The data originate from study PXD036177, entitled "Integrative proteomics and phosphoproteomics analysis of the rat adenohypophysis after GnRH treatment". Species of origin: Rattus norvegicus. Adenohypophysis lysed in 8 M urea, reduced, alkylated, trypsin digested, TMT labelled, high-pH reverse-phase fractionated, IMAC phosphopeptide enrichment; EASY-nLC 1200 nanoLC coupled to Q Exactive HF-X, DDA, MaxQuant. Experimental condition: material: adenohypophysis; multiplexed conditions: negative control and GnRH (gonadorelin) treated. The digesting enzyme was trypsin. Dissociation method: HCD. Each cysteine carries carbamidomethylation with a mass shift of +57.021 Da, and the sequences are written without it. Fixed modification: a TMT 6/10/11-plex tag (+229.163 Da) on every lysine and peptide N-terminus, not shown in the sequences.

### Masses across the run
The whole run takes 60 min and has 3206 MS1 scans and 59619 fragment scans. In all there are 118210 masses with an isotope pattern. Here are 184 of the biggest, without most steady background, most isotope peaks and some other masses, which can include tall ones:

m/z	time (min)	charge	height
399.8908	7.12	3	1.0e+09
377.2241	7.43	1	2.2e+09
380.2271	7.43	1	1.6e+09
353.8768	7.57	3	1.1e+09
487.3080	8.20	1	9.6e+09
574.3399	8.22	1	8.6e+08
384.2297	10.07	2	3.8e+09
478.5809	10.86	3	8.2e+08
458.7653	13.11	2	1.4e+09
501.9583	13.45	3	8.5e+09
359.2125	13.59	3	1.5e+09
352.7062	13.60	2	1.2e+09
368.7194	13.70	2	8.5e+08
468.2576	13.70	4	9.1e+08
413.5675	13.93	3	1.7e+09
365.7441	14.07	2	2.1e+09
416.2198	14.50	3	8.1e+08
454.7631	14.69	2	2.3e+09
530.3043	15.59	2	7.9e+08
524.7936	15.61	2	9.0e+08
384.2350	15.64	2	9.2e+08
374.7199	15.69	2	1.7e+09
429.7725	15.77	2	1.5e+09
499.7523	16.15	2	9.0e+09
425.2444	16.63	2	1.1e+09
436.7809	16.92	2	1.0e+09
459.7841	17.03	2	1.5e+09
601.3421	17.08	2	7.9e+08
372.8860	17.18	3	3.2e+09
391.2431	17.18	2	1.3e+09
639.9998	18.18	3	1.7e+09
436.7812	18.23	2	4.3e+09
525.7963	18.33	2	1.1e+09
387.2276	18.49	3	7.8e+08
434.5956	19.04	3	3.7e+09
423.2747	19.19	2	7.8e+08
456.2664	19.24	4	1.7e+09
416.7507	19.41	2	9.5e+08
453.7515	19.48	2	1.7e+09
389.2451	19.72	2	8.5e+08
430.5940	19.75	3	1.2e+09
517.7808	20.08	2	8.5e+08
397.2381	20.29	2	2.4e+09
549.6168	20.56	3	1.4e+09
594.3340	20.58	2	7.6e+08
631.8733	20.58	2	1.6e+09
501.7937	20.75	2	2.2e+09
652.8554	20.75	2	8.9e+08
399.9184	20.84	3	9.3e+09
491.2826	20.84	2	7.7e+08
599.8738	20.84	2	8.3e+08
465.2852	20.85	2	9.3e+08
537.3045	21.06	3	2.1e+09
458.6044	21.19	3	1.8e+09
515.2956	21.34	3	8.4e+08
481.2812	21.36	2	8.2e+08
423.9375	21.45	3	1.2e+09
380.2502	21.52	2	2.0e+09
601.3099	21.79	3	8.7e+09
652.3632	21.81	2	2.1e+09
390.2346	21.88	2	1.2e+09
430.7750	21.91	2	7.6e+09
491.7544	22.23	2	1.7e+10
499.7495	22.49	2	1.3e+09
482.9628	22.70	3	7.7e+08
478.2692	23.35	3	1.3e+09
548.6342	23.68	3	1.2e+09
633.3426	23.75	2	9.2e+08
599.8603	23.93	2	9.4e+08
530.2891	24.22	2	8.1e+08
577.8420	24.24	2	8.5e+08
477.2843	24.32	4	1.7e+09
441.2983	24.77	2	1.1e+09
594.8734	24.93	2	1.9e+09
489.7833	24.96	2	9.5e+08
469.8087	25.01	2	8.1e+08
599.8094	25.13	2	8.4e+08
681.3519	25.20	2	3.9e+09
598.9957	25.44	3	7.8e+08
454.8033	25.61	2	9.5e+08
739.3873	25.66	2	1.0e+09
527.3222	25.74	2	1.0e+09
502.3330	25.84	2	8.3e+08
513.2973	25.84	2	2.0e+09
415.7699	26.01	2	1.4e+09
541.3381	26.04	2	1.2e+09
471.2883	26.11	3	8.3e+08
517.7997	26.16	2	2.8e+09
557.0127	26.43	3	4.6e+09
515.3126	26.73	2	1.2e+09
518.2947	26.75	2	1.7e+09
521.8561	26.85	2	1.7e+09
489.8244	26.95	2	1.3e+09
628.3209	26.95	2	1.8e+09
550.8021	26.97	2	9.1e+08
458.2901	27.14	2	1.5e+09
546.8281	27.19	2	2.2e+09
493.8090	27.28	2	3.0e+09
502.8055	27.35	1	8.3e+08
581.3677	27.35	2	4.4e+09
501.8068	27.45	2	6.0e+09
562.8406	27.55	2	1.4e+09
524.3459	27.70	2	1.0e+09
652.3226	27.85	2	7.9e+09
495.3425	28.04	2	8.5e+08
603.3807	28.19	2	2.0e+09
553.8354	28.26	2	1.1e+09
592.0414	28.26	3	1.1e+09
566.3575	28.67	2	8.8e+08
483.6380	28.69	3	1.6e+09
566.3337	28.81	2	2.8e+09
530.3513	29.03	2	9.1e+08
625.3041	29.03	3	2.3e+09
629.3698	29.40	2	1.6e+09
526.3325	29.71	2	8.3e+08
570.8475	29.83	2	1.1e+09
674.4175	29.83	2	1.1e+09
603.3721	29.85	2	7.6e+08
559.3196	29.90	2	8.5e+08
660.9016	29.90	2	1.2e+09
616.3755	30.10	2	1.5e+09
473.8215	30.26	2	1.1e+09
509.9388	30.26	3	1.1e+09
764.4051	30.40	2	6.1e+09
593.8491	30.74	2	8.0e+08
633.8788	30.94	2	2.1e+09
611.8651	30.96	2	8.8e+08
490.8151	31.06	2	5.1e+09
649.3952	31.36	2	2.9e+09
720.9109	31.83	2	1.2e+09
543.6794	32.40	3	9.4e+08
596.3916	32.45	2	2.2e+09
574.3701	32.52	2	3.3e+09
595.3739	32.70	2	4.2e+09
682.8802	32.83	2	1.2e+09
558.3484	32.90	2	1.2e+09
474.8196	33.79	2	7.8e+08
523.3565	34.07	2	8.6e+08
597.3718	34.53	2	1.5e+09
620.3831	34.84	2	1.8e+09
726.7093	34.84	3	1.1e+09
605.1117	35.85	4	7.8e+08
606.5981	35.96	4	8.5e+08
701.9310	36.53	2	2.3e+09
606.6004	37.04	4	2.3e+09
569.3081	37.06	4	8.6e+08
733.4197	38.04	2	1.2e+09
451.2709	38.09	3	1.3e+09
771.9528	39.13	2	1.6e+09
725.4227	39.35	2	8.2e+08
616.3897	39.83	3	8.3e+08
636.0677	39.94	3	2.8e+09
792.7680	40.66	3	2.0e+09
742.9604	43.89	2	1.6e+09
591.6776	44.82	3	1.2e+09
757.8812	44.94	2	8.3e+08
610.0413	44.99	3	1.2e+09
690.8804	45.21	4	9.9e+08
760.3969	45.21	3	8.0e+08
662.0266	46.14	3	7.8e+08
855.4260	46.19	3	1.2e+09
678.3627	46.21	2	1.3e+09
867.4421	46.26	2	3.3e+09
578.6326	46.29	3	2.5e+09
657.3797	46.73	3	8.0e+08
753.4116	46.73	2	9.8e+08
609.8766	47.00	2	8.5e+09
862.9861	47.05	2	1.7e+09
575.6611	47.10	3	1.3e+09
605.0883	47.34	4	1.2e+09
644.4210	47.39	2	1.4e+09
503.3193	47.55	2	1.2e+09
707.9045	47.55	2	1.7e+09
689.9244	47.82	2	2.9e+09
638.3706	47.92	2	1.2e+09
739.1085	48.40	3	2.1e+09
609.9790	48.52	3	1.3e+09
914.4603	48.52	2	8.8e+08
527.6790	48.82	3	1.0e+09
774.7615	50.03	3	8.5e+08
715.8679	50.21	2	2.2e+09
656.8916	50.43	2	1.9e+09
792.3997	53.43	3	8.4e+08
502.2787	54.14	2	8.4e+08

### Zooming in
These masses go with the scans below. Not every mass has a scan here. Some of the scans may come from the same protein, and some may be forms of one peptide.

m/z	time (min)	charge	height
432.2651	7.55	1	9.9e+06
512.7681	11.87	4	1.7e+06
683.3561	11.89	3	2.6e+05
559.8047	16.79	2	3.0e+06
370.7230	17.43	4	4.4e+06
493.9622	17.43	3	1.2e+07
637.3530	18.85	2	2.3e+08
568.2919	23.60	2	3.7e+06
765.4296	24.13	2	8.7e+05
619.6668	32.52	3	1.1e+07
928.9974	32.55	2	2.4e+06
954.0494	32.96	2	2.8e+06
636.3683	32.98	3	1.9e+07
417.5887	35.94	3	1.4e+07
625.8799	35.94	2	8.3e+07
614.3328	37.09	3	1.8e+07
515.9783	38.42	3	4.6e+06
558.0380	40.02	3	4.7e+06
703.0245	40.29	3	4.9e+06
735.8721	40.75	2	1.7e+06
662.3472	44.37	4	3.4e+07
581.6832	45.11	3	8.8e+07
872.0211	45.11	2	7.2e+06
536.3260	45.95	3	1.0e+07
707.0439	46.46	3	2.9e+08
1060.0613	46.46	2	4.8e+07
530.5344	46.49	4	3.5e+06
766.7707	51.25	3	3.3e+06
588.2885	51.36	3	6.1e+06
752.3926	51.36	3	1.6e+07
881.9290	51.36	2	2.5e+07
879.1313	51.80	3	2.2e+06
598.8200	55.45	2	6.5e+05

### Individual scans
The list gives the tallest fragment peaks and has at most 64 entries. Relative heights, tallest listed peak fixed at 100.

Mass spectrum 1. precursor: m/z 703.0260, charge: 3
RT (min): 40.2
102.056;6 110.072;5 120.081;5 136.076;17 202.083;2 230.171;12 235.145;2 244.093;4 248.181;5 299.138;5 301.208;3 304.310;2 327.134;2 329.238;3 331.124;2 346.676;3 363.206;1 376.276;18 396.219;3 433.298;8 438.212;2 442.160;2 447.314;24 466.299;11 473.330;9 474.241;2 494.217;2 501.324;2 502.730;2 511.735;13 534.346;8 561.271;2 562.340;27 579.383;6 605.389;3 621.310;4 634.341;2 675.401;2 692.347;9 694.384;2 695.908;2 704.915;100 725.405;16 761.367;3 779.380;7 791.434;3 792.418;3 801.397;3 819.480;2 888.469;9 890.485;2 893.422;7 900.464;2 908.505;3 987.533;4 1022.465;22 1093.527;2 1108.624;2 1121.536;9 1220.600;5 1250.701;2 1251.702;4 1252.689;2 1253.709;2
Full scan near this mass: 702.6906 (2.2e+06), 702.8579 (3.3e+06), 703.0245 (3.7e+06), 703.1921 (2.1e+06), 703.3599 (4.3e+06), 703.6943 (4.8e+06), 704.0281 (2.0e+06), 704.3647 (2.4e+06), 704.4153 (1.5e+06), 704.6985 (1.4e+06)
Explained peaks:
immonium E 102.06
immonium F 120.08
immonium Y 136.08
intact tag 230.17
internal SNE 331.12
y_1 376.28
y_2 447.31
b_2 474.24
b_3 621.31
b_4 692.35
b_5-H2O 761.37
b_5 779.38
b_6 893.42
b_7 1022.47
b_8 1121.54
b_9 1220.60
Best candidate: EDFASNEVVYYNAK
P(correct): 90%
Source protein: Voltage-dependent calcium channel subunit alpha-2/delta-1 (Cacna2d1, P54290)

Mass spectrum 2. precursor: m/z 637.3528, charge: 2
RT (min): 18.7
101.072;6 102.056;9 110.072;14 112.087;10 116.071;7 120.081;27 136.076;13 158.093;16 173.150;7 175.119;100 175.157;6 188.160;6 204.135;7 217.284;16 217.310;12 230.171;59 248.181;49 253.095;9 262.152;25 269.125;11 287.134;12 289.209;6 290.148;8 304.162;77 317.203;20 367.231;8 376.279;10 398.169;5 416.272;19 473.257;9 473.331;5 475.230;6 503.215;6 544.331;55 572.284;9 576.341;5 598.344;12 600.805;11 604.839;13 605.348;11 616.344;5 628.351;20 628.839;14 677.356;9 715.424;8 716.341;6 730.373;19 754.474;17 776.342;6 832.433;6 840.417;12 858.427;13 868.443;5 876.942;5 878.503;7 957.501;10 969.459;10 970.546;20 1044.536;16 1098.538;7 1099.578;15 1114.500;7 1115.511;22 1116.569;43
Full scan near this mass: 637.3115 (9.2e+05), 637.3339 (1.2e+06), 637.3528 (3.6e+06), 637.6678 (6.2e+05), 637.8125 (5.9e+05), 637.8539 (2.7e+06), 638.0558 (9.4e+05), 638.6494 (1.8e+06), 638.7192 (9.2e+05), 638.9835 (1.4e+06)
Explained peaks:
immonium Q 101.07
immonium E 102.06
immonium R-NH3 112.09
y_1-NH3 158.09
y_1 175.12
intact tag 230.17
y_2-NH3 287.13
a_1 289.21
y_2 304.16
b_1 317.20
b_2 416.27
y_4-NH3 503.22
b_3 544.33
p-H2O 2+ 628.35
p-NH3 2+ 628.84
y_6 730.37
b_5 754.47
y_7-H2O 840.42
y_7 858.43
y_8 957.50
b_7 970.55
b_8 1099.58
Best candidate: SVQPISEER
P(correct): 99%
Source protein: Septin-9 (Septin9, Q9QZR6)

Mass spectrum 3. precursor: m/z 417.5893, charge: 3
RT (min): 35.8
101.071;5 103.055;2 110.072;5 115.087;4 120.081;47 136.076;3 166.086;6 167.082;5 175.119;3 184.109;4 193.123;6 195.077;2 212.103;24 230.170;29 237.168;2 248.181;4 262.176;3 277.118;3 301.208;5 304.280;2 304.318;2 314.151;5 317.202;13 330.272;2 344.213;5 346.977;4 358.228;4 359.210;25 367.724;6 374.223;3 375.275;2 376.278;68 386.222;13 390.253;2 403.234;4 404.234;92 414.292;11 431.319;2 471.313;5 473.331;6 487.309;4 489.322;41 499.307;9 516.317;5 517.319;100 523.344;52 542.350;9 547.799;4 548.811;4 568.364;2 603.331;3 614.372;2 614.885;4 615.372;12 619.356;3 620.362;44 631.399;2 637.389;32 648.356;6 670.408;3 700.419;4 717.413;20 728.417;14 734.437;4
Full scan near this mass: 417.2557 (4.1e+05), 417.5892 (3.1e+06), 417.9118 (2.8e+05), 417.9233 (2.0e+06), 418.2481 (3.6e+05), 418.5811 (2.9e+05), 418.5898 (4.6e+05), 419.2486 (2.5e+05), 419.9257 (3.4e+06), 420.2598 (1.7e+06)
Explained peaks:
immonium F 120.08
internal PN-CO 184.11
internal PN 212.10
intact tag 230.17
y_2 2+ 262.18
b_1 317.20
y_4-NH3 2+ 359.21
y_4 2+ 367.72
y_1 376.28
b_2-H2O 386.22
b_2 404.23
a_3 489.32
b_3-H2O 499.31
b_3 517.32
y_2 523.34
b_4 614.37
y_3-NH3 620.36
y_3 637.39
a_5 700.42
y_4-NH3 717.41
b_5 728.42
y_4 734.44
Best candidate: SSLPNFK
P(correct): 99%
Source protein: Sorting nexin (Snx6, F7FPM8)

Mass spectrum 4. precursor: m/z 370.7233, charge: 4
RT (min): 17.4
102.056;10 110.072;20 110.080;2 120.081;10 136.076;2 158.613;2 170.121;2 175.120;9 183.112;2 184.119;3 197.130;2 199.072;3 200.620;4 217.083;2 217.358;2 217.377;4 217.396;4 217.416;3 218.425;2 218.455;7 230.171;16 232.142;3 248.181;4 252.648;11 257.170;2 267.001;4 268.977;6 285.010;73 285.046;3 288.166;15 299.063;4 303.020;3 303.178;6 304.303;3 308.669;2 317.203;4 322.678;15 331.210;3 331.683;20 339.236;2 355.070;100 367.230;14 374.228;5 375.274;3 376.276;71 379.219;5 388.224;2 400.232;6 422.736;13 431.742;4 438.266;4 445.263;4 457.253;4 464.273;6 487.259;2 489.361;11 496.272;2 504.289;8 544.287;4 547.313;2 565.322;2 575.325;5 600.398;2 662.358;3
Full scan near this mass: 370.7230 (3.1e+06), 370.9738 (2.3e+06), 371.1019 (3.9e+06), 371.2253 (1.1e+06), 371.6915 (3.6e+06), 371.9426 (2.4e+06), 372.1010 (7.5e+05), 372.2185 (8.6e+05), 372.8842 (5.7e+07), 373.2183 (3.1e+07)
Explained peaks:
immonium E 102.06
immonium H 110.07
b_1 2+ 184.12
intact tag 230.17
b_2 2+ 252.65
b_3 2+ 288.17
b_4-H2O 2+ 322.68
b_4 2+ 331.68
a_1 339.24
b_1 367.23
y_1 376.28
b_5-H2O 2+ 379.22
b_5 2+ 388.22
b_6-H2O 2+ 422.74
b_6 2+ 431.74
b_7-H2O 2+ 487.26
y_2 489.36
b_2 504.29
b_3 575.33
y_3-H2O 600.40
b_4 662.36
Best candidate: HHASISELK
P(correct): 99%
Source protein: Protein 4.1 (Epb41, A6ISR5)

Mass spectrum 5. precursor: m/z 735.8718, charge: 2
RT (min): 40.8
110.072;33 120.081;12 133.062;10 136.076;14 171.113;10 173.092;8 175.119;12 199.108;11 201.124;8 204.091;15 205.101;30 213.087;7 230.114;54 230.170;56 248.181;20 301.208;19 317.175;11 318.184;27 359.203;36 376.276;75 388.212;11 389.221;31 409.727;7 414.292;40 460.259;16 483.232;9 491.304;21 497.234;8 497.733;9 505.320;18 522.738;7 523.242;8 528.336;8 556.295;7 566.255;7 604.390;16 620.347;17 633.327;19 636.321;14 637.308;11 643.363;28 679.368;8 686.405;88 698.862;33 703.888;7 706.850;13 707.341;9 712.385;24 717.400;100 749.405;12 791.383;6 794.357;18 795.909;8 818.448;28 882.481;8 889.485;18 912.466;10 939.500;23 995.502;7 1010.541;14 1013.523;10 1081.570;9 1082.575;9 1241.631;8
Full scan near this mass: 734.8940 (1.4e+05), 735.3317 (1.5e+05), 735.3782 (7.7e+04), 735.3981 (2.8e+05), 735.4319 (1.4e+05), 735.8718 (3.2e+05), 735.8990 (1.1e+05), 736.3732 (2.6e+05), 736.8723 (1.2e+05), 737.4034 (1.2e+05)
Explained peaks:
y_1 133.06
immonium Y 136.08
y_2-NH3 213.09
y_2 230.11
intact tag 230.17
b_3 636.32
b_4 749.41
b_5 912.47
b_6-H2O 995.50
b_6 1013.52
b_8 1241.63
Best candidate: YQDLYTVEPN
P(correct): 85%
Source protein: Voltage-dependent calcium channel subunit alpha-2/delta-1 (Cacna2d1, P54290)

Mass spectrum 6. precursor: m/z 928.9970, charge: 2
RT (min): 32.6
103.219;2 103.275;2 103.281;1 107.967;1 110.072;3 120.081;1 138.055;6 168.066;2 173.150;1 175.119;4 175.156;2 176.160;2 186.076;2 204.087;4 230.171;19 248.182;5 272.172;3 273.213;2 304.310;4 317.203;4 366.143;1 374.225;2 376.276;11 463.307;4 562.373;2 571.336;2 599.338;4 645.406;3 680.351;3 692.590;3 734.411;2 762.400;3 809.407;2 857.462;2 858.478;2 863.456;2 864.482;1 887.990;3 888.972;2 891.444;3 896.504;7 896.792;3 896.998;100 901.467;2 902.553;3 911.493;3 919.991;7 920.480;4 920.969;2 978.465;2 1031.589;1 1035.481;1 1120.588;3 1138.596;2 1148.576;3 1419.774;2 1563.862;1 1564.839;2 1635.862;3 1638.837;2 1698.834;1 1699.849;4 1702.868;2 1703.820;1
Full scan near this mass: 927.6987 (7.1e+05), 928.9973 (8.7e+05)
Explained peaks:
intact tag 230.17
b_1 317.20
b_2 374.23
y_1 376.28
y_2 463.31
y_3 562.37
a_5 571.34
b_5 599.34
b_6 762.40
b_7 891.44
p-CH4SO 2+ 897.00
y_7-CH4SO 902.55
p-H2O 2+ 919.99
p-NH3 2+ 920.48
b_8 978.47
y_8-CH4SO 1031.59
b_9 1035.48
a_10 1120.59
b_10 1148.58
y_12-CH4SO 1419.77
Best candidate: SGPGAYESGIM(ox)VSK
P(correct): 99%
Source protein: Voltage-dependent calcium channel subunit alpha-2/delta-1 (Cacna2d1, P54290)

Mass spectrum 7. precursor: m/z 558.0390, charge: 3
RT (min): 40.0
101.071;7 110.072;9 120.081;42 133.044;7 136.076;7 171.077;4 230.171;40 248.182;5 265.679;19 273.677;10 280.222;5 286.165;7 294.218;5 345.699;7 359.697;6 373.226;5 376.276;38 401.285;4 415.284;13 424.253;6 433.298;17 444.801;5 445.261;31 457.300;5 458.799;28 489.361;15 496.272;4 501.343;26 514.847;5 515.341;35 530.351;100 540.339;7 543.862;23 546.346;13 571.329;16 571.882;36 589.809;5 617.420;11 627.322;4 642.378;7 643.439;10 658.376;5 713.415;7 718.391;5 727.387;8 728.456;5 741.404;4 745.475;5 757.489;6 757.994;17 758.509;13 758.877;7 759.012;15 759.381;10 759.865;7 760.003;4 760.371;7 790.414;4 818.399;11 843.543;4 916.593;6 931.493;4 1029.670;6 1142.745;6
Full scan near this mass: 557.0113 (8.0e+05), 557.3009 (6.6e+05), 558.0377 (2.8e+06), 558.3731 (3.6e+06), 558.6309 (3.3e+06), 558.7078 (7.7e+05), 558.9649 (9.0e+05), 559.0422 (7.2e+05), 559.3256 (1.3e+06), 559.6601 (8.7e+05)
Explained peaks:
intact tag 230.17
y_3 2+ 265.68
b_1 2+ 294.22
y_1 376.28
b_3 2+ 415.28
y_2 433.30
b_4 2+ 458.80
b_5 2+ 515.34
y_3 530.35
b_6 2+ 571.88
y_4 643.44
y_6 843.54
b_4 916.59
b_5 1029.67
b_6 1142.75
Best candidate: KIESILPGK
P(correct): 99%
Source protein: FAD-dependent oxidoreductase domain-containing protein 1 (Foxred1, A6JYJ8)

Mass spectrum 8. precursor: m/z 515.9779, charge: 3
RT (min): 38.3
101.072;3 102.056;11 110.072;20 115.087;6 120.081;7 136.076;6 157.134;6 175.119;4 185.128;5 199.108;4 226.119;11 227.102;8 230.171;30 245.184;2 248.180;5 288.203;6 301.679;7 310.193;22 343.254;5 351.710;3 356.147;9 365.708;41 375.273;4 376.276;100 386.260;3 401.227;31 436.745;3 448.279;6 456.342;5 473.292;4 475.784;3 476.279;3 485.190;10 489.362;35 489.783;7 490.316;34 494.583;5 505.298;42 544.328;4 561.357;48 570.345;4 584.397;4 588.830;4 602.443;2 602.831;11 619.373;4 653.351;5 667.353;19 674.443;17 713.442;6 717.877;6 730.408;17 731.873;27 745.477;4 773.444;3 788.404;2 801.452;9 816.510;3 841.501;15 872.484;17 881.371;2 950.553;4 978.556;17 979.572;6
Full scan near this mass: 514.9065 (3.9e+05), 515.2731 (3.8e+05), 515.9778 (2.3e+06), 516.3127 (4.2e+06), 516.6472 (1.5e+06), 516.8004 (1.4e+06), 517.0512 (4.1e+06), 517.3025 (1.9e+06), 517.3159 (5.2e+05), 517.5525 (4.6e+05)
Explained peaks:
immonium Q 101.07
immonium F 120.08
internal AL-CO 157.13
internal AL 185.13
internal PQ 226.12
intact tag 230.17
y_1 376.28
b_2 448.28
y_2-NH3 473.29
y_2 490.32
b_3 505.30
y_3-NH3 544.33
y_3 561.36
y_4 674.44
b_5 730.41
y_5 745.48
b_6 801.45
y_6 816.51
b_7 872.48
Best candidate: FAGPQAALANK
P(correct): 99%
Source protein: Eukaryotic translation initiation factor 2A (Eif2a, D3ZUV3)

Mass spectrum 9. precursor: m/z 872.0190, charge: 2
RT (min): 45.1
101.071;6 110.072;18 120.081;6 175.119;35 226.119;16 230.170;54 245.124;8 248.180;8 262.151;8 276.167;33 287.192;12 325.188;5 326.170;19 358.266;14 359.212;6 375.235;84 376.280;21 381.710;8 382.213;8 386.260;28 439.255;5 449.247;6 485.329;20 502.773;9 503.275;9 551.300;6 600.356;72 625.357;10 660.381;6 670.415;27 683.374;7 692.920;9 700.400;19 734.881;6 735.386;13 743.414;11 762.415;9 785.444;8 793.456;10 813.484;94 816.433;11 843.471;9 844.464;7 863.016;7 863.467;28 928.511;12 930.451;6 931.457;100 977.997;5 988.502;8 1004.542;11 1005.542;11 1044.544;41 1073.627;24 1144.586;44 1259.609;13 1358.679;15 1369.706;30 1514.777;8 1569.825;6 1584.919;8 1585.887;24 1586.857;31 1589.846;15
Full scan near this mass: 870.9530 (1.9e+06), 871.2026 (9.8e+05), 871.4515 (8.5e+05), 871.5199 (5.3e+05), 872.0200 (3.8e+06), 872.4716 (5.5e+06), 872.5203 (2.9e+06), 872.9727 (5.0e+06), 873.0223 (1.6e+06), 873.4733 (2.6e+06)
Explained peaks:
immonium F 120.08
intact tag 230.17
y_1-H2O 358.27
b_1 359.21
y_1 376.28
y_3 670.42
y_7 2+ 692.92
y_4 785.44
p-H2O 2+ 863.02
b_5 1073.63
Best candidate: EKLEDFFK
P(correct): 90%
Source protein: Sorting nexin (Snx6, F7FPM8)

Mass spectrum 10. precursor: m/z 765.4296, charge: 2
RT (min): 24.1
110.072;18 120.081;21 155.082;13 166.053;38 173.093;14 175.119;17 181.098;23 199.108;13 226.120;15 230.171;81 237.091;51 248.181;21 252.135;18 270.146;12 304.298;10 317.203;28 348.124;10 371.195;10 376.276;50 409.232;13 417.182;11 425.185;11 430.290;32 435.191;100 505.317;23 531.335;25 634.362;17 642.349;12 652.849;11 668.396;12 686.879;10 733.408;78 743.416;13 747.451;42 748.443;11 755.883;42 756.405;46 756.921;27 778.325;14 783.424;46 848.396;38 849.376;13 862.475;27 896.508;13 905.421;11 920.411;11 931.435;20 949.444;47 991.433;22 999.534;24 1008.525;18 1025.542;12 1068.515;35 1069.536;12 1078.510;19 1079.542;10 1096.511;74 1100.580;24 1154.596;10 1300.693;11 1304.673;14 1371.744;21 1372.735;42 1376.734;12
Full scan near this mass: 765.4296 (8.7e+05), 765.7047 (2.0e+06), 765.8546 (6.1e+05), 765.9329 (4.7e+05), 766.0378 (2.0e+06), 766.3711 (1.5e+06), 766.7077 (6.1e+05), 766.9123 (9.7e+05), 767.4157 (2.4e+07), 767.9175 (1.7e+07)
Explained peaks:
immonium H 110.07
intact tag 230.17
b_1 317.20
y_1 376.28
b_2 430.29
y_2 505.32
b_3 531.34
y_3 634.36
b_4 668.40
y_4 747.45
p-NH3 2+ 756.92
b_5 783.42
y_5 862.48
b_6 896.51
y_6 999.53
b_7 1025.54
y_7 1100.58
b_8 1154.60
Best candidate: SITHDIEEK
P(correct): 90%
Source protein: Septin-9 (Septin9, Q9QZR6)

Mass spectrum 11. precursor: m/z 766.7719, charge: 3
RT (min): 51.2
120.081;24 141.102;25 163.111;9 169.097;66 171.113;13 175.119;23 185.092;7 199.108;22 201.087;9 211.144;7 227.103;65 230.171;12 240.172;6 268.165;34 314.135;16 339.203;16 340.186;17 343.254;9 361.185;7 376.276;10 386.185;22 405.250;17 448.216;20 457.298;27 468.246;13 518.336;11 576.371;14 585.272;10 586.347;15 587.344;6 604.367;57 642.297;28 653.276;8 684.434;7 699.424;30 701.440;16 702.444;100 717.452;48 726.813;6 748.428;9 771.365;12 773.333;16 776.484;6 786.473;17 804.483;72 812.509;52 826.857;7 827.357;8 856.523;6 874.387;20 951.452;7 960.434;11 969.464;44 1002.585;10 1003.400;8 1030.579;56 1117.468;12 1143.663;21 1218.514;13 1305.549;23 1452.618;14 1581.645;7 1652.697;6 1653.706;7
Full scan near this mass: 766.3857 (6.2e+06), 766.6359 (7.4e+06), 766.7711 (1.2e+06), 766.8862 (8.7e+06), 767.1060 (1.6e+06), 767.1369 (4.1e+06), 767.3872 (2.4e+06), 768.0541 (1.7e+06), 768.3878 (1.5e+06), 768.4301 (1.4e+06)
Explained peaks:
y_1 175.12
intact tag 230.17
y_7 2+ 386.19
b_4 699.42
y_7 771.37
b_5 812.51
y_9-H2O 951.45
y_9 969.46
Best candidate: DLQILPPPLIPTPPSDEAR
P(correct): 90%
Source protein: Sorting nexin-15 (Snx15, Q4V896)
Apparently also in the isolation window: LNFLSPELPAVAEFSTNETMGHSADR, 4+, precursor 766.39. Ions: y_3 361.19, y_4 448.22, b_2 457.30, y_5 585.27, b_3 604.37, y_6 642.30, b_4 717.45, y_7 773.33, b_5 804.48, y_8 874.39, b_7 1030.58, y_10 1117.47, b_8 1143.66, y_11 1218.51, y_12 1305.55, y_13 1452.62, y_15 1652.70

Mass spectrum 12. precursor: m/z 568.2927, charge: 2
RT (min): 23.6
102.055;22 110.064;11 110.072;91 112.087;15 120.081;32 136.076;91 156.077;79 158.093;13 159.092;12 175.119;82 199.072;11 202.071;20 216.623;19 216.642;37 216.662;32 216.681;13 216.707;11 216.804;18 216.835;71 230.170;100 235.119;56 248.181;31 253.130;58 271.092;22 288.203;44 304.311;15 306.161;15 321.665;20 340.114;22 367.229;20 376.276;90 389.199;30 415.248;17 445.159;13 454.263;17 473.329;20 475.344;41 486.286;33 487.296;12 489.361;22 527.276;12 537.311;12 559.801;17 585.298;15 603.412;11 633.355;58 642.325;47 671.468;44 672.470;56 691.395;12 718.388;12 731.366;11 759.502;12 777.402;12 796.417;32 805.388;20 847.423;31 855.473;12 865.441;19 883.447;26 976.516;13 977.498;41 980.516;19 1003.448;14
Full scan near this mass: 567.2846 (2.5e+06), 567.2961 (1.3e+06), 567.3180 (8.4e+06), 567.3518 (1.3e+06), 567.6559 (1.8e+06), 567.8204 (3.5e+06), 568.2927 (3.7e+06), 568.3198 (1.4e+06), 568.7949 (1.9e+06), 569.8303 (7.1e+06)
Explained peaks:
immonium H 110.07
immonium F 120.08
immonium Y 136.08
y_1 156.08
intact tag 230.17
y_2-H2O 235.12
y_2 253.13
b_2 415.25
b_3 486.29
b_4 633.36
b_5 796.42
b_6-H2O 865.44
b_6 883.45
b_7 980.52
Best candidate: NAAFYSPH
P(correct): 99%
Source protein: Eukaryotic translation initiation factor 2A (Eif2a, D3ZUV3)

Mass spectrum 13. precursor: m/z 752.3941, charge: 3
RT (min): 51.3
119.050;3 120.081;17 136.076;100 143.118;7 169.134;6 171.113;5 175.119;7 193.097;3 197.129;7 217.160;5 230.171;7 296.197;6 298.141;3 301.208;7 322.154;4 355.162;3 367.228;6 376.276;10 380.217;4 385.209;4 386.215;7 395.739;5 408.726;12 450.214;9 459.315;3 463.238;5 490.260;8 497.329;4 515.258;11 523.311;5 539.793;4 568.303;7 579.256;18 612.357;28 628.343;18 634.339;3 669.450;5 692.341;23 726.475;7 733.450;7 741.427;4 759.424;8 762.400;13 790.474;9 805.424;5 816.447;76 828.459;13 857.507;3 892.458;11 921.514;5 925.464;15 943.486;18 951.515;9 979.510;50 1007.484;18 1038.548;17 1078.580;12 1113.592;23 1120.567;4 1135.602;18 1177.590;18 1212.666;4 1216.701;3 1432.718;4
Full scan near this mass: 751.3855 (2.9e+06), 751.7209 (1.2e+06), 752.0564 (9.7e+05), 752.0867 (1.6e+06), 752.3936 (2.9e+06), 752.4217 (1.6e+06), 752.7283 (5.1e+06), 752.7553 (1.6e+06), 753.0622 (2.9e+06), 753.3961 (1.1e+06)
Explained peaks:
immonium F 120.08
immonium Y 136.08
internal GI-CO 143.12
internal PV-CO 169.13
internal GI 171.11
y_1 175.12
internal PV 197.13
intact tag 230.17
b_1 301.21
y_2 322.15
internal VGID 385.21
y_3-CH4SO 386.22
y_3 450.21
b_3 497.33
y_4-CH4SO 515.26
y_4 579.26
b_4 612.36
y_5-CH4SO 628.34
y_5 692.34
y_6-CH4SO 741.43
b_5 759.42
y_6 805.42
b_6 816.45
y_7-CH4SO 828.46
y_7 892.46
y_8-CH4SO 943.49
a_7 951.52
b_7 979.51
y_8 1007.48
b_8 1078.58
y_10-CH4SO 1113.59
y_9 1120.57
b_9 1135.60
y_10 1177.59
y_11-CH4SO 1212.67
Best candidate: APVDFGYVGIDSILEQM(ox)R
P(correct): 99%
Source protein: Septin-9 (Septin9, Q9QZR6)

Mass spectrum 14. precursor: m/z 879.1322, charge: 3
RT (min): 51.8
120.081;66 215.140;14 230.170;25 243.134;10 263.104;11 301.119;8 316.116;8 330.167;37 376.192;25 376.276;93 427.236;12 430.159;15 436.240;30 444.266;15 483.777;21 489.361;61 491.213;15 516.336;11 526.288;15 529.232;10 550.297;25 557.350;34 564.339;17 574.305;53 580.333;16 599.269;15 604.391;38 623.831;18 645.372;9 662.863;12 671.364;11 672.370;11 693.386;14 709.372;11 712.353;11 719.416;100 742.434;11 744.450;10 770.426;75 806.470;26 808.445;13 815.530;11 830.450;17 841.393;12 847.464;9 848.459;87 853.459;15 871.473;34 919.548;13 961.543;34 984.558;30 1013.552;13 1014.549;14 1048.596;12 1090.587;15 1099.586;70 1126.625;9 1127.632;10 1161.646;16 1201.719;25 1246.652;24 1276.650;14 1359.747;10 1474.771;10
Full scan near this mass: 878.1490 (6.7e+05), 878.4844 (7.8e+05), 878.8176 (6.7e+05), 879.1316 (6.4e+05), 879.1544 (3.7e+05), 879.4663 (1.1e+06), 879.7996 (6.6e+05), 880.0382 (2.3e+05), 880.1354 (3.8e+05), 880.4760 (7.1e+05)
Explained peaks:
immonium F 120.08
internal TL 215.14
intact tag 230.17
internal EL 243.13
internal DF 263.10
internal DAE 316.12
internal TLD 330.17
y_1 376.28
y_2 489.36
internal DFLD 491.21
internal PVTLD 526.29
b_3 574.31
y_3 604.39
b_4 671.36
y_4 719.42
a_5 742.43
b_5 770.43
y_5-H2O 830.45
y_5 848.46
b_6-H2O 853.46
b_6 871.47
y_6 961.54
b_7 984.56
y_7 1090.59
b_8 1099.59
b_9 1246.65
y_9 1276.65
b_10 1359.75
b_11 1474.77
Best candidate: SQEPVTLDFLDAELEN(deam)DIK
P(correct): 99%
Source protein: Voltage-dependent calcium channel subunit alpha-2/delta-1 (Cacna2d1, P54290)

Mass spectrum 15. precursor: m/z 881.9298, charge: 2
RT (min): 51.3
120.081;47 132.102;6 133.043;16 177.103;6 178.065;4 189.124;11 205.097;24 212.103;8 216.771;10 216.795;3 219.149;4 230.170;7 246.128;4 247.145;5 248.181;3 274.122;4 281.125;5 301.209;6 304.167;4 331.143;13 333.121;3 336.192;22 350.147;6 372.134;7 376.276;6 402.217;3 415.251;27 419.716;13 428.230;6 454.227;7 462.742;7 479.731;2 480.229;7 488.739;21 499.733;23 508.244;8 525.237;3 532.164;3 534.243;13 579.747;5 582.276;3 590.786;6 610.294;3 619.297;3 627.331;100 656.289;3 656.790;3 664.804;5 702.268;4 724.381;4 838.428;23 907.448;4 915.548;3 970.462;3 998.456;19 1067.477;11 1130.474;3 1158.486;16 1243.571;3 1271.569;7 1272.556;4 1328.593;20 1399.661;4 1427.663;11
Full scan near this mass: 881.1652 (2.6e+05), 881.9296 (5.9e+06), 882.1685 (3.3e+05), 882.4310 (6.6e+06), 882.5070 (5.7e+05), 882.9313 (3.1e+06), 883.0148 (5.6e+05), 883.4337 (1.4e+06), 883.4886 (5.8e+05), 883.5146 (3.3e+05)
Explained peaks:
immonium F 120.08
y_1 132.10
immonium C(cam) 133.04
internal FG-CO 177.10
y_2 189.12
internal FG 205.10
internal NP 212.10
internal VF-CO 219.15
intact tag 230.17
internal CL-CO 246.13
internal VF 247.15
internal CL 274.12
b_1 301.21
internal GVF 304.17
internal CLG 331.14
y_3 336.19
internal PNC 372.13
b_2 415.25
internal PNCC 532.16
b_4 627.33
internal PNCCLG 702.27
b_5 724.38
b_6 838.43
a_7 970.46
b_7 998.46
b_8 1158.49
a_9 1243.57
b_9 1271.57
b_10 1328.59
a_11 1399.66
b_11 1427.66
Best candidate: ANPDPNCCLGVFGL
P(correct): 99%
Source protein: Transformer-2 protein homolog beta (Tra2b, P62997)

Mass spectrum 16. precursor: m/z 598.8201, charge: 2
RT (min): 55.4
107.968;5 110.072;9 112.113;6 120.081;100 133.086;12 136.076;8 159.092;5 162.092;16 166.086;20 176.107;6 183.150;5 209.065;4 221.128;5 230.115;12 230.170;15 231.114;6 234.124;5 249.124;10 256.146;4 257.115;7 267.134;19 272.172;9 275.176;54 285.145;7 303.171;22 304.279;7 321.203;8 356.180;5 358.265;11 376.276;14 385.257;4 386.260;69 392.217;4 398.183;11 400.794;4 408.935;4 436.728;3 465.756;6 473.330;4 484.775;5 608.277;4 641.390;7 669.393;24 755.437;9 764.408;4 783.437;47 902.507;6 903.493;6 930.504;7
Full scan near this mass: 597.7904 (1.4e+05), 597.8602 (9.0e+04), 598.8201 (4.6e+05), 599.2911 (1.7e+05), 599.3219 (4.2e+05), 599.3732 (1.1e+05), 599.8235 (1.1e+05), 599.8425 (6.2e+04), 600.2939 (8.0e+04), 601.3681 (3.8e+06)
Explained peaks:
immonium F 120.08
immonium W 159.09
y_1 166.09
intact tag 230.17
y_2-H2O 249.12
y_2 267.13
a_2 358.27
b_2 386.26
internal PWN 398.18
b_4 669.39
a_5 755.44
b_5 783.44
a_6 902.51
b_6 930.50
Best candidate: GVPWNFTF
P(correct): 98%
Source protein: Protein 4.1 (Epb41, A6ISR5)

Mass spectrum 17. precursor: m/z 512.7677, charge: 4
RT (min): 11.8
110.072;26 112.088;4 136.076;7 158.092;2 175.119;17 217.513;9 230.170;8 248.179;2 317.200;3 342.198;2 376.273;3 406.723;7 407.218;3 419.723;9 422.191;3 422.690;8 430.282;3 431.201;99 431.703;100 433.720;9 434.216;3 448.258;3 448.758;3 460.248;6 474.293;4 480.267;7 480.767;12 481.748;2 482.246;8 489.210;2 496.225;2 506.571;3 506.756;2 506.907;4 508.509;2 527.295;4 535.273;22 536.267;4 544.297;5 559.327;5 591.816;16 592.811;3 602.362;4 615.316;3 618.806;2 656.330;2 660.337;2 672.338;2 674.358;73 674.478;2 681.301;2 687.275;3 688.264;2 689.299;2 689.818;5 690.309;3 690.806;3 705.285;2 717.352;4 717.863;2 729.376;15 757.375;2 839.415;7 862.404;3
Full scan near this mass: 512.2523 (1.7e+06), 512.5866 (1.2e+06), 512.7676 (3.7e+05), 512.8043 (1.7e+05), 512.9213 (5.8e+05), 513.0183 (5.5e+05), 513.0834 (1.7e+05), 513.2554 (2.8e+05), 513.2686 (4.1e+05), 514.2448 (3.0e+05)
Explained peaks:
immonium H 110.07
immonium R-NH3 112.09
y_1-NH3 158.09
y_1 175.12
intact tag 230.17
y_6 2+ 342.20
y_7 2+ 406.72
b_7 2+ 433.72
b_8-NH3 2+ 481.75
y_9 2+ 506.76
p-NH3 4+ 508.51
y_5 527.30
y_10 2+ 535.27
b_3 544.30
y_11 2+ 591.82
b_11 2+ 618.81
y_12 2+ 660.34
b_6 729.38
Best candidate: EQGAGGHLGAEERPTGPR
P(correct): 99%
Source protein: Protein 4.1 (Epb41, A6ISR5)

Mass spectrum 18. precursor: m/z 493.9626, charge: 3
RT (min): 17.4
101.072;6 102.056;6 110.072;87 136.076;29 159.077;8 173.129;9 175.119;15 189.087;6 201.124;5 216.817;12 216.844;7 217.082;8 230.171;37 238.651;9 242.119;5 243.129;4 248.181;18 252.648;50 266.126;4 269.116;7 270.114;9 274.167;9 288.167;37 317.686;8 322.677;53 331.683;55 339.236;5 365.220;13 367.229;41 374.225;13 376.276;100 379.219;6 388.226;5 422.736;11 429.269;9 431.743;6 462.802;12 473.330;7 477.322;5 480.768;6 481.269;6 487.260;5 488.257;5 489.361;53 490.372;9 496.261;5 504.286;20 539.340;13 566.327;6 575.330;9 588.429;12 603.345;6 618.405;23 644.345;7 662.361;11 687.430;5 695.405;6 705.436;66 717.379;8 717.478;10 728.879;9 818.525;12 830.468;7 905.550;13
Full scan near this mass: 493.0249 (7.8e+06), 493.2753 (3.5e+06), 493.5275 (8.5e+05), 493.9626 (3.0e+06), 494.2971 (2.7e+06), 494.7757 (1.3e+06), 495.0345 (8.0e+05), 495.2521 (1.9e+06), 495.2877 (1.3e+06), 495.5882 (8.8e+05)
The same neutral mass as scan 4, at another charge and at about the same time. The peaks in common include that scan's b_3, b_3 2+, b_4, b_4 2+, b_5 2+, b_6 2+, y_1 and y_2.
Explained peaks:
immonium E 102.06
immonium H 110.07
internal AS 159.08
internal SI-CO 173.13
internal SE-CO 189.09
internal SI 201.12
internal SE 217.08
intact tag 230.17
b_2 2+ 252.65
b_3 2+ 288.17
b_4-H2O 2+ 322.68
b_4 2+ 331.68
a_1 339.24
b_1 367.23
y_1 376.28
b_5-H2O 2+ 379.22
b_5 2+ 388.23
b_6-H2O 2+ 422.74
b_6 2+ 431.74
b_7-H2O 2+ 487.26
y_2 489.36
b_7 2+ 496.26
b_2 504.29
b_3 575.33
y_3 618.41
b_4-H2O 644.35
b_4 662.36
y_4-H2O 687.43
y_4 705.44
y_5 818.53
y_6 905.55
Best candidate: HHASISELK
P(correct): 99%
Source protein: Protein 4.1 (Epb41, A6ISR5)

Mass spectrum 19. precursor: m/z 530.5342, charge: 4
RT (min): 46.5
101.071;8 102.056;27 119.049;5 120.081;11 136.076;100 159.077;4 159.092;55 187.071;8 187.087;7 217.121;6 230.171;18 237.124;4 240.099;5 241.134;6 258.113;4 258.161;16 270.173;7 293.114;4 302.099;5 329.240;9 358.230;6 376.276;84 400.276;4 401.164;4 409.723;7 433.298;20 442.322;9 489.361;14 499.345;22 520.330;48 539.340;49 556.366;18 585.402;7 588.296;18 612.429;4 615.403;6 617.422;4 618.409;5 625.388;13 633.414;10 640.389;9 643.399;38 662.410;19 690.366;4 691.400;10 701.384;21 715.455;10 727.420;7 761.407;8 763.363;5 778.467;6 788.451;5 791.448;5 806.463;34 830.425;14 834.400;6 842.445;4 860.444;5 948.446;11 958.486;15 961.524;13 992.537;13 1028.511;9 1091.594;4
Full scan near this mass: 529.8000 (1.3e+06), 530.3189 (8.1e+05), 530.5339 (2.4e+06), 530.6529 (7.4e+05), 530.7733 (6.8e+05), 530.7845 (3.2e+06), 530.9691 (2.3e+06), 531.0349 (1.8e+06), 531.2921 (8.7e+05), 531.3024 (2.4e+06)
Explained peaks:
immonium E 102.06
immonium Y 136.08
internal GE-CO 159.08
immonium W 159.09
internal GE 187.07
intact tag 230.17
y_2 2+ 270.17
internal GED 302.10
b_1 329.24
y_1 376.28
internal VGED 401.16
b_2 442.32
y_2 539.34
b_3 556.37
a_4 615.40
b_4-H2O 625.39
y_3 640.39
b_4 643.40
y_4 727.42
a_5 778.47
b_5-H2O 788.45
b_5 806.46
y_5 842.45
b_6 992.54
y_7 1028.51
Best candidate: VLNSYWVGEDSTYK
P(correct): 99%
Source protein: Large ribosomal subunit protein eL15 (Rpl15, P61314)

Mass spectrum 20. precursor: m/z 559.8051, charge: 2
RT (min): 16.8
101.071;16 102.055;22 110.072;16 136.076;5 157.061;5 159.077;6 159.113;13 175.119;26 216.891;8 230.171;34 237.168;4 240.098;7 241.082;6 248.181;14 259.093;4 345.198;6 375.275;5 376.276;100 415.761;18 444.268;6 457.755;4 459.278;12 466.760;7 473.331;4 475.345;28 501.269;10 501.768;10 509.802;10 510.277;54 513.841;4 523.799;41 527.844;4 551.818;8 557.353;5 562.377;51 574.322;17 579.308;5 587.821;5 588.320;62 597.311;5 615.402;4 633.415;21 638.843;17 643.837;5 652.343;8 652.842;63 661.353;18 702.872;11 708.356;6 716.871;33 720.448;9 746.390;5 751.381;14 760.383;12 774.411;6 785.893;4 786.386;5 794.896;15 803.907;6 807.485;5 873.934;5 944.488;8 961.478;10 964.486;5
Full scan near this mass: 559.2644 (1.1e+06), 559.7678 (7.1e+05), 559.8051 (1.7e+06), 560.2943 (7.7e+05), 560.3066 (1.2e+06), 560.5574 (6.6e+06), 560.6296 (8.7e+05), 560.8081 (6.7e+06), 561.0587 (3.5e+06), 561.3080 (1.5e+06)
Explained peaks:
immonium Q 101.07
y_1 175.12
intact tag 230.17
b_1 345.20
b_2 444.27
b_3 557.35
y_7 774.41
b_7 944.49
Best candidate: DVIGSQDR
P(correct): 90%
Source protein: Ubiquitin carboxyl-terminal hydrolase 54 (Usp54, Q6IE24)

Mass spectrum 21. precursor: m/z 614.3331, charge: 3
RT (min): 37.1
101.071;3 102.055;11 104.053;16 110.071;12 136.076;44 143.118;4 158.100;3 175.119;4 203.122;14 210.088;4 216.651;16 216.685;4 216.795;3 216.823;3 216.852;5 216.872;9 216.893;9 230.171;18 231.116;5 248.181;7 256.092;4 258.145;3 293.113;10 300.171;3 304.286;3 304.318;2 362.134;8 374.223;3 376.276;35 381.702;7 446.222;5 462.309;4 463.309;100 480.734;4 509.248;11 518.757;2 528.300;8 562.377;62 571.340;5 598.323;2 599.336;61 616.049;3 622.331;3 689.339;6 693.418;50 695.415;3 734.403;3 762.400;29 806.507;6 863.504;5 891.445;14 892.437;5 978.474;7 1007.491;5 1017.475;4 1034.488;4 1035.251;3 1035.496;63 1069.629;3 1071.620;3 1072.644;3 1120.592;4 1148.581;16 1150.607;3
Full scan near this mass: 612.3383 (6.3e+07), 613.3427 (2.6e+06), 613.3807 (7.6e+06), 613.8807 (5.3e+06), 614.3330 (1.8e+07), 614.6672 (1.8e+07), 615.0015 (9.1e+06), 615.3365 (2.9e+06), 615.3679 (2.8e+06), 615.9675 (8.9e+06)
Against scan 6, this peptide measures about 16.00 Da lighter. The peaks in common include scan 6's b_6, b_7, b_8, b_9, b_10, y_1, y_2 and y_3.
Explained peaks:
immonium E 102.06
immonium M 104.05
immonium Y 136.08
internal MV-CO 203.12
intact tag 230.17
internal MV 231.12
internal SGI 258.15
internal YE 293.11
b_2 374.22
y_1 376.28
y_2 463.31
b_4 528.30
y_3 562.38
a_5 571.34
b_5 599.34
y_4 693.42
a_6 734.40
b_6 762.40
y_5 806.51
b_7 891.45
b_8 978.47
b_9 1035.50
a_10 1120.59
b_10 1148.58
Best candidate: SGPGAYESGIMVSK
P(correct): 99%
Source protein: Voltage-dependent calcium channel subunit alpha-2/delta-1 (Cacna2d1, P54290)

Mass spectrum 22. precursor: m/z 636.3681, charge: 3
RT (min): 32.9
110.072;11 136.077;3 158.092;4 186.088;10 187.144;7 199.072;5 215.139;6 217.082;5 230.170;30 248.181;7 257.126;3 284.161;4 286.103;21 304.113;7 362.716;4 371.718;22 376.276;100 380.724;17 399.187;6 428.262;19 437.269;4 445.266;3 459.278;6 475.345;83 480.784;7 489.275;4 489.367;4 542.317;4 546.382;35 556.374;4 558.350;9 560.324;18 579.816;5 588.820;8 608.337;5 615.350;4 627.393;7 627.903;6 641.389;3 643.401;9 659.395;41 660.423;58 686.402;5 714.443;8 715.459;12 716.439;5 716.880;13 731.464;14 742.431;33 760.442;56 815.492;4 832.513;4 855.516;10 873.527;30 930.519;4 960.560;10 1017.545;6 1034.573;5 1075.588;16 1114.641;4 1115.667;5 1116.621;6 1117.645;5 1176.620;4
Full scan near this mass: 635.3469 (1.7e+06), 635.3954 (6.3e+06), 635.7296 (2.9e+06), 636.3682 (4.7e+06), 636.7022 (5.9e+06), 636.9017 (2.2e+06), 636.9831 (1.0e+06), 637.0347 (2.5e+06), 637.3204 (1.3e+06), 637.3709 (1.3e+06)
Explained peaks:
internal AN-CO 158.09
internal AN 186.09
internal TI-CO 187.14
internal DT-H2O 199.07
internal TI 215.14
internal DT 217.08
intact tag 230.17
internal ANA 257.13
internal SDT-H2O 286.10
internal SDT 304.11
y_1 376.28
b_2 459.28
y_2 475.35
b_3-H2O 542.32
y_3 546.38
b_3 560.32
b_4-H2O 641.39
y_4-NH3 643.40
b_4 659.40
y_4 660.42
y_5-NH3 714.44
y_5 731.46
b_5-H2O 742.43
b_5 760.44
y_6-NH3 815.49
y_6 832.51
b_6-H2O 855.52
b_6 873.53
y_7-NH3 930.52
b_7 960.56
y_8-NH3 1017.55
y_8 1034.57
b_8 1075.59
Best candidate: TQTVTISDTANAVK
P(correct): 99%
Source protein: Protein 4.1 (Epb41, A6ISR5)

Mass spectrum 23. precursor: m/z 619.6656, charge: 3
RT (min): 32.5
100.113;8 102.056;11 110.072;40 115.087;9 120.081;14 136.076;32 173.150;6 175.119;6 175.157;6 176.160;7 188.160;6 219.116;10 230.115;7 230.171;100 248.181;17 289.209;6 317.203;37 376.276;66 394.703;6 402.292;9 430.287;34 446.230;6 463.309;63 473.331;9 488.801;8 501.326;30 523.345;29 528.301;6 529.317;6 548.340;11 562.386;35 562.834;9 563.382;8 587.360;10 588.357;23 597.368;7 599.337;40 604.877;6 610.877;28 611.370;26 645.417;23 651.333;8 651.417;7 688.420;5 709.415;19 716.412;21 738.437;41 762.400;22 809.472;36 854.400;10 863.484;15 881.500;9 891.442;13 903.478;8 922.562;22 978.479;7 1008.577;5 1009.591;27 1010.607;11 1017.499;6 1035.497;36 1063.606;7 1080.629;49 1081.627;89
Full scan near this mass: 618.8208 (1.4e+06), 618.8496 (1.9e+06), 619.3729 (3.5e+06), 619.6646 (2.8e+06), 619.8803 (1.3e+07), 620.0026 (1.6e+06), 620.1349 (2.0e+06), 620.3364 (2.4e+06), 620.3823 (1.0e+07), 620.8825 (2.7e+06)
The same neutral mass as scan 6, at another charge and at about the same time. The peaks in common include that scan's b_1, b_5, b_6, b_7, b_8, b_9, y_1 and y_2.
Explained peaks:
immonium E 102.06
immonium Y 136.08
intact tag 230.17
a_1 289.21
b_1 317.20
y_1 376.28
y_2 463.31
b_4 528.30
b_5 599.34
y_4-CH4SO 645.42
y_4 709.42
b_6 762.40
b_7 891.44
b_8 978.48
b_9 1035.50
Best candidate: SGPGAYESGIM(ox)VSK
P(correct): 99%
Source protein: Voltage-dependent calcium channel subunit alpha-2/delta-1 (Cacna2d1, P54290)
Apparently also in the isolation window: SLASQFK, 2+, precursor 619.88. Ions: b_2 430.29, b_3 501.33, y_2 523.35, b_4 588.36, b_5 716.41, y_4 738.44, y_5 809.47, b_6 863.48, y_6 922.56

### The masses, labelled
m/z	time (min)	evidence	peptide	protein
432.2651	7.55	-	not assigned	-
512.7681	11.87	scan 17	EQGAGGHLGAEERPTGPR	Epb41
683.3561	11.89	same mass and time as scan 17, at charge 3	EQGAGGHLGAEERPTGPR	Epb41
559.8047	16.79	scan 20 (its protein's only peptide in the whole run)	DVIGSQDR	Usp54 (rests on one peptide)
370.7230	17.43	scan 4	HHASISELK	Epb41
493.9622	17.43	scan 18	HHASISELK	Epb41
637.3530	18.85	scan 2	SVQPISEER	Septin9
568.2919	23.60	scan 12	NAAFYSPH	Eif2a
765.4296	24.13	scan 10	SITHDIEEK	Septin9
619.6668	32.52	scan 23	SGPGAYESGIM(ox)VSK	Cacna2d1
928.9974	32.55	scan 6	SGPGAYESGIM(ox)VSK	Cacna2d1
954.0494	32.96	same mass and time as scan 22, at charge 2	TQTVTISDTANAVK	Epb41
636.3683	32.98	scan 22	TQTVTISDTANAVK	Epb41
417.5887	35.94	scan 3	SSLPNFK	Snx6
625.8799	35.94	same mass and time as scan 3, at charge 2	SSLPNFK	Snx6
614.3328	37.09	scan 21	SGPGAYESGIMVSK	Cacna2d1
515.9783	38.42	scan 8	FAGPQAALANK	Eif2a
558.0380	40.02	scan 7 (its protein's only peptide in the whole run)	KIESILPGK	Foxred1 (rests on one peptide)
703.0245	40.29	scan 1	EDFASNEVVYYNAK	Cacna2d1
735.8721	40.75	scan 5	YQDLYTVEPN	Cacna2d1
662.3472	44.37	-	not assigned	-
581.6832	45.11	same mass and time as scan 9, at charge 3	EKLEDFFK	Snx6
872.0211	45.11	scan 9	EKLEDFFK	Snx6
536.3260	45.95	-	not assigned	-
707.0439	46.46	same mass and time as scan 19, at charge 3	VLNSYWVGEDSTYK	Rpl15
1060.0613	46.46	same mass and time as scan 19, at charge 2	VLNSYWVGEDSTYK	Rpl15
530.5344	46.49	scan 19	VLNSYWVGEDSTYK	Rpl15
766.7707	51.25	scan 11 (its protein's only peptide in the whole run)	DLQILPPPLIPTPPSDEAR	Snx15 (rests on one peptide)
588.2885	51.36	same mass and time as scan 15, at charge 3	ANPDPNCCLGVFGL	Tra2b
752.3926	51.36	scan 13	APVDFGYVGIDSILEQM(ox)R	Septin9
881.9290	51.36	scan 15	ANPDPNCCLGVFGL	Tra2b
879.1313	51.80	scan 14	SQEPVTLDFLDAELEN(deam)DIK	Cacna2d1
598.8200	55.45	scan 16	GVPWNFTF	Epb41

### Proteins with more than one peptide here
- Scans 1, 5, 6, 14, 21 and 23: 4 peptides of Voltage-dependent calcium channel subunit alpha-2/delta-1 (Cacna2d1, P54290). These scans cover residues 64-73, 115-128, 533-551 and 771-784 of its 1091 residues.
- Scans 2, 10 and 13: 3 peptides of Septin-9 (Septin9, Q9QZR6). These scans cover residues 252-269, 307-315 and 324-332 of its 564 residues.
- Scans 3 and 9: 2 peptides of Sorting nexin (Snx6, F7FPM8). These scans cover residues 62-68 and 190-197 of its 414 residues.
- Scans 4, 16, 17, 18 and 22: 4 peptides of Protein 4.1 (Epb41, A6ISR5). These scans cover residues 296-303, 692-700, 807-824 and 898-911 of its 1028 residues.
- Scans 8 and 12: 2 peptides of Eukaryotic translation initiation factor 2A (Eif2a, D3ZUV3). These scans cover residues 214-224 and 326-333 of its 589 residues.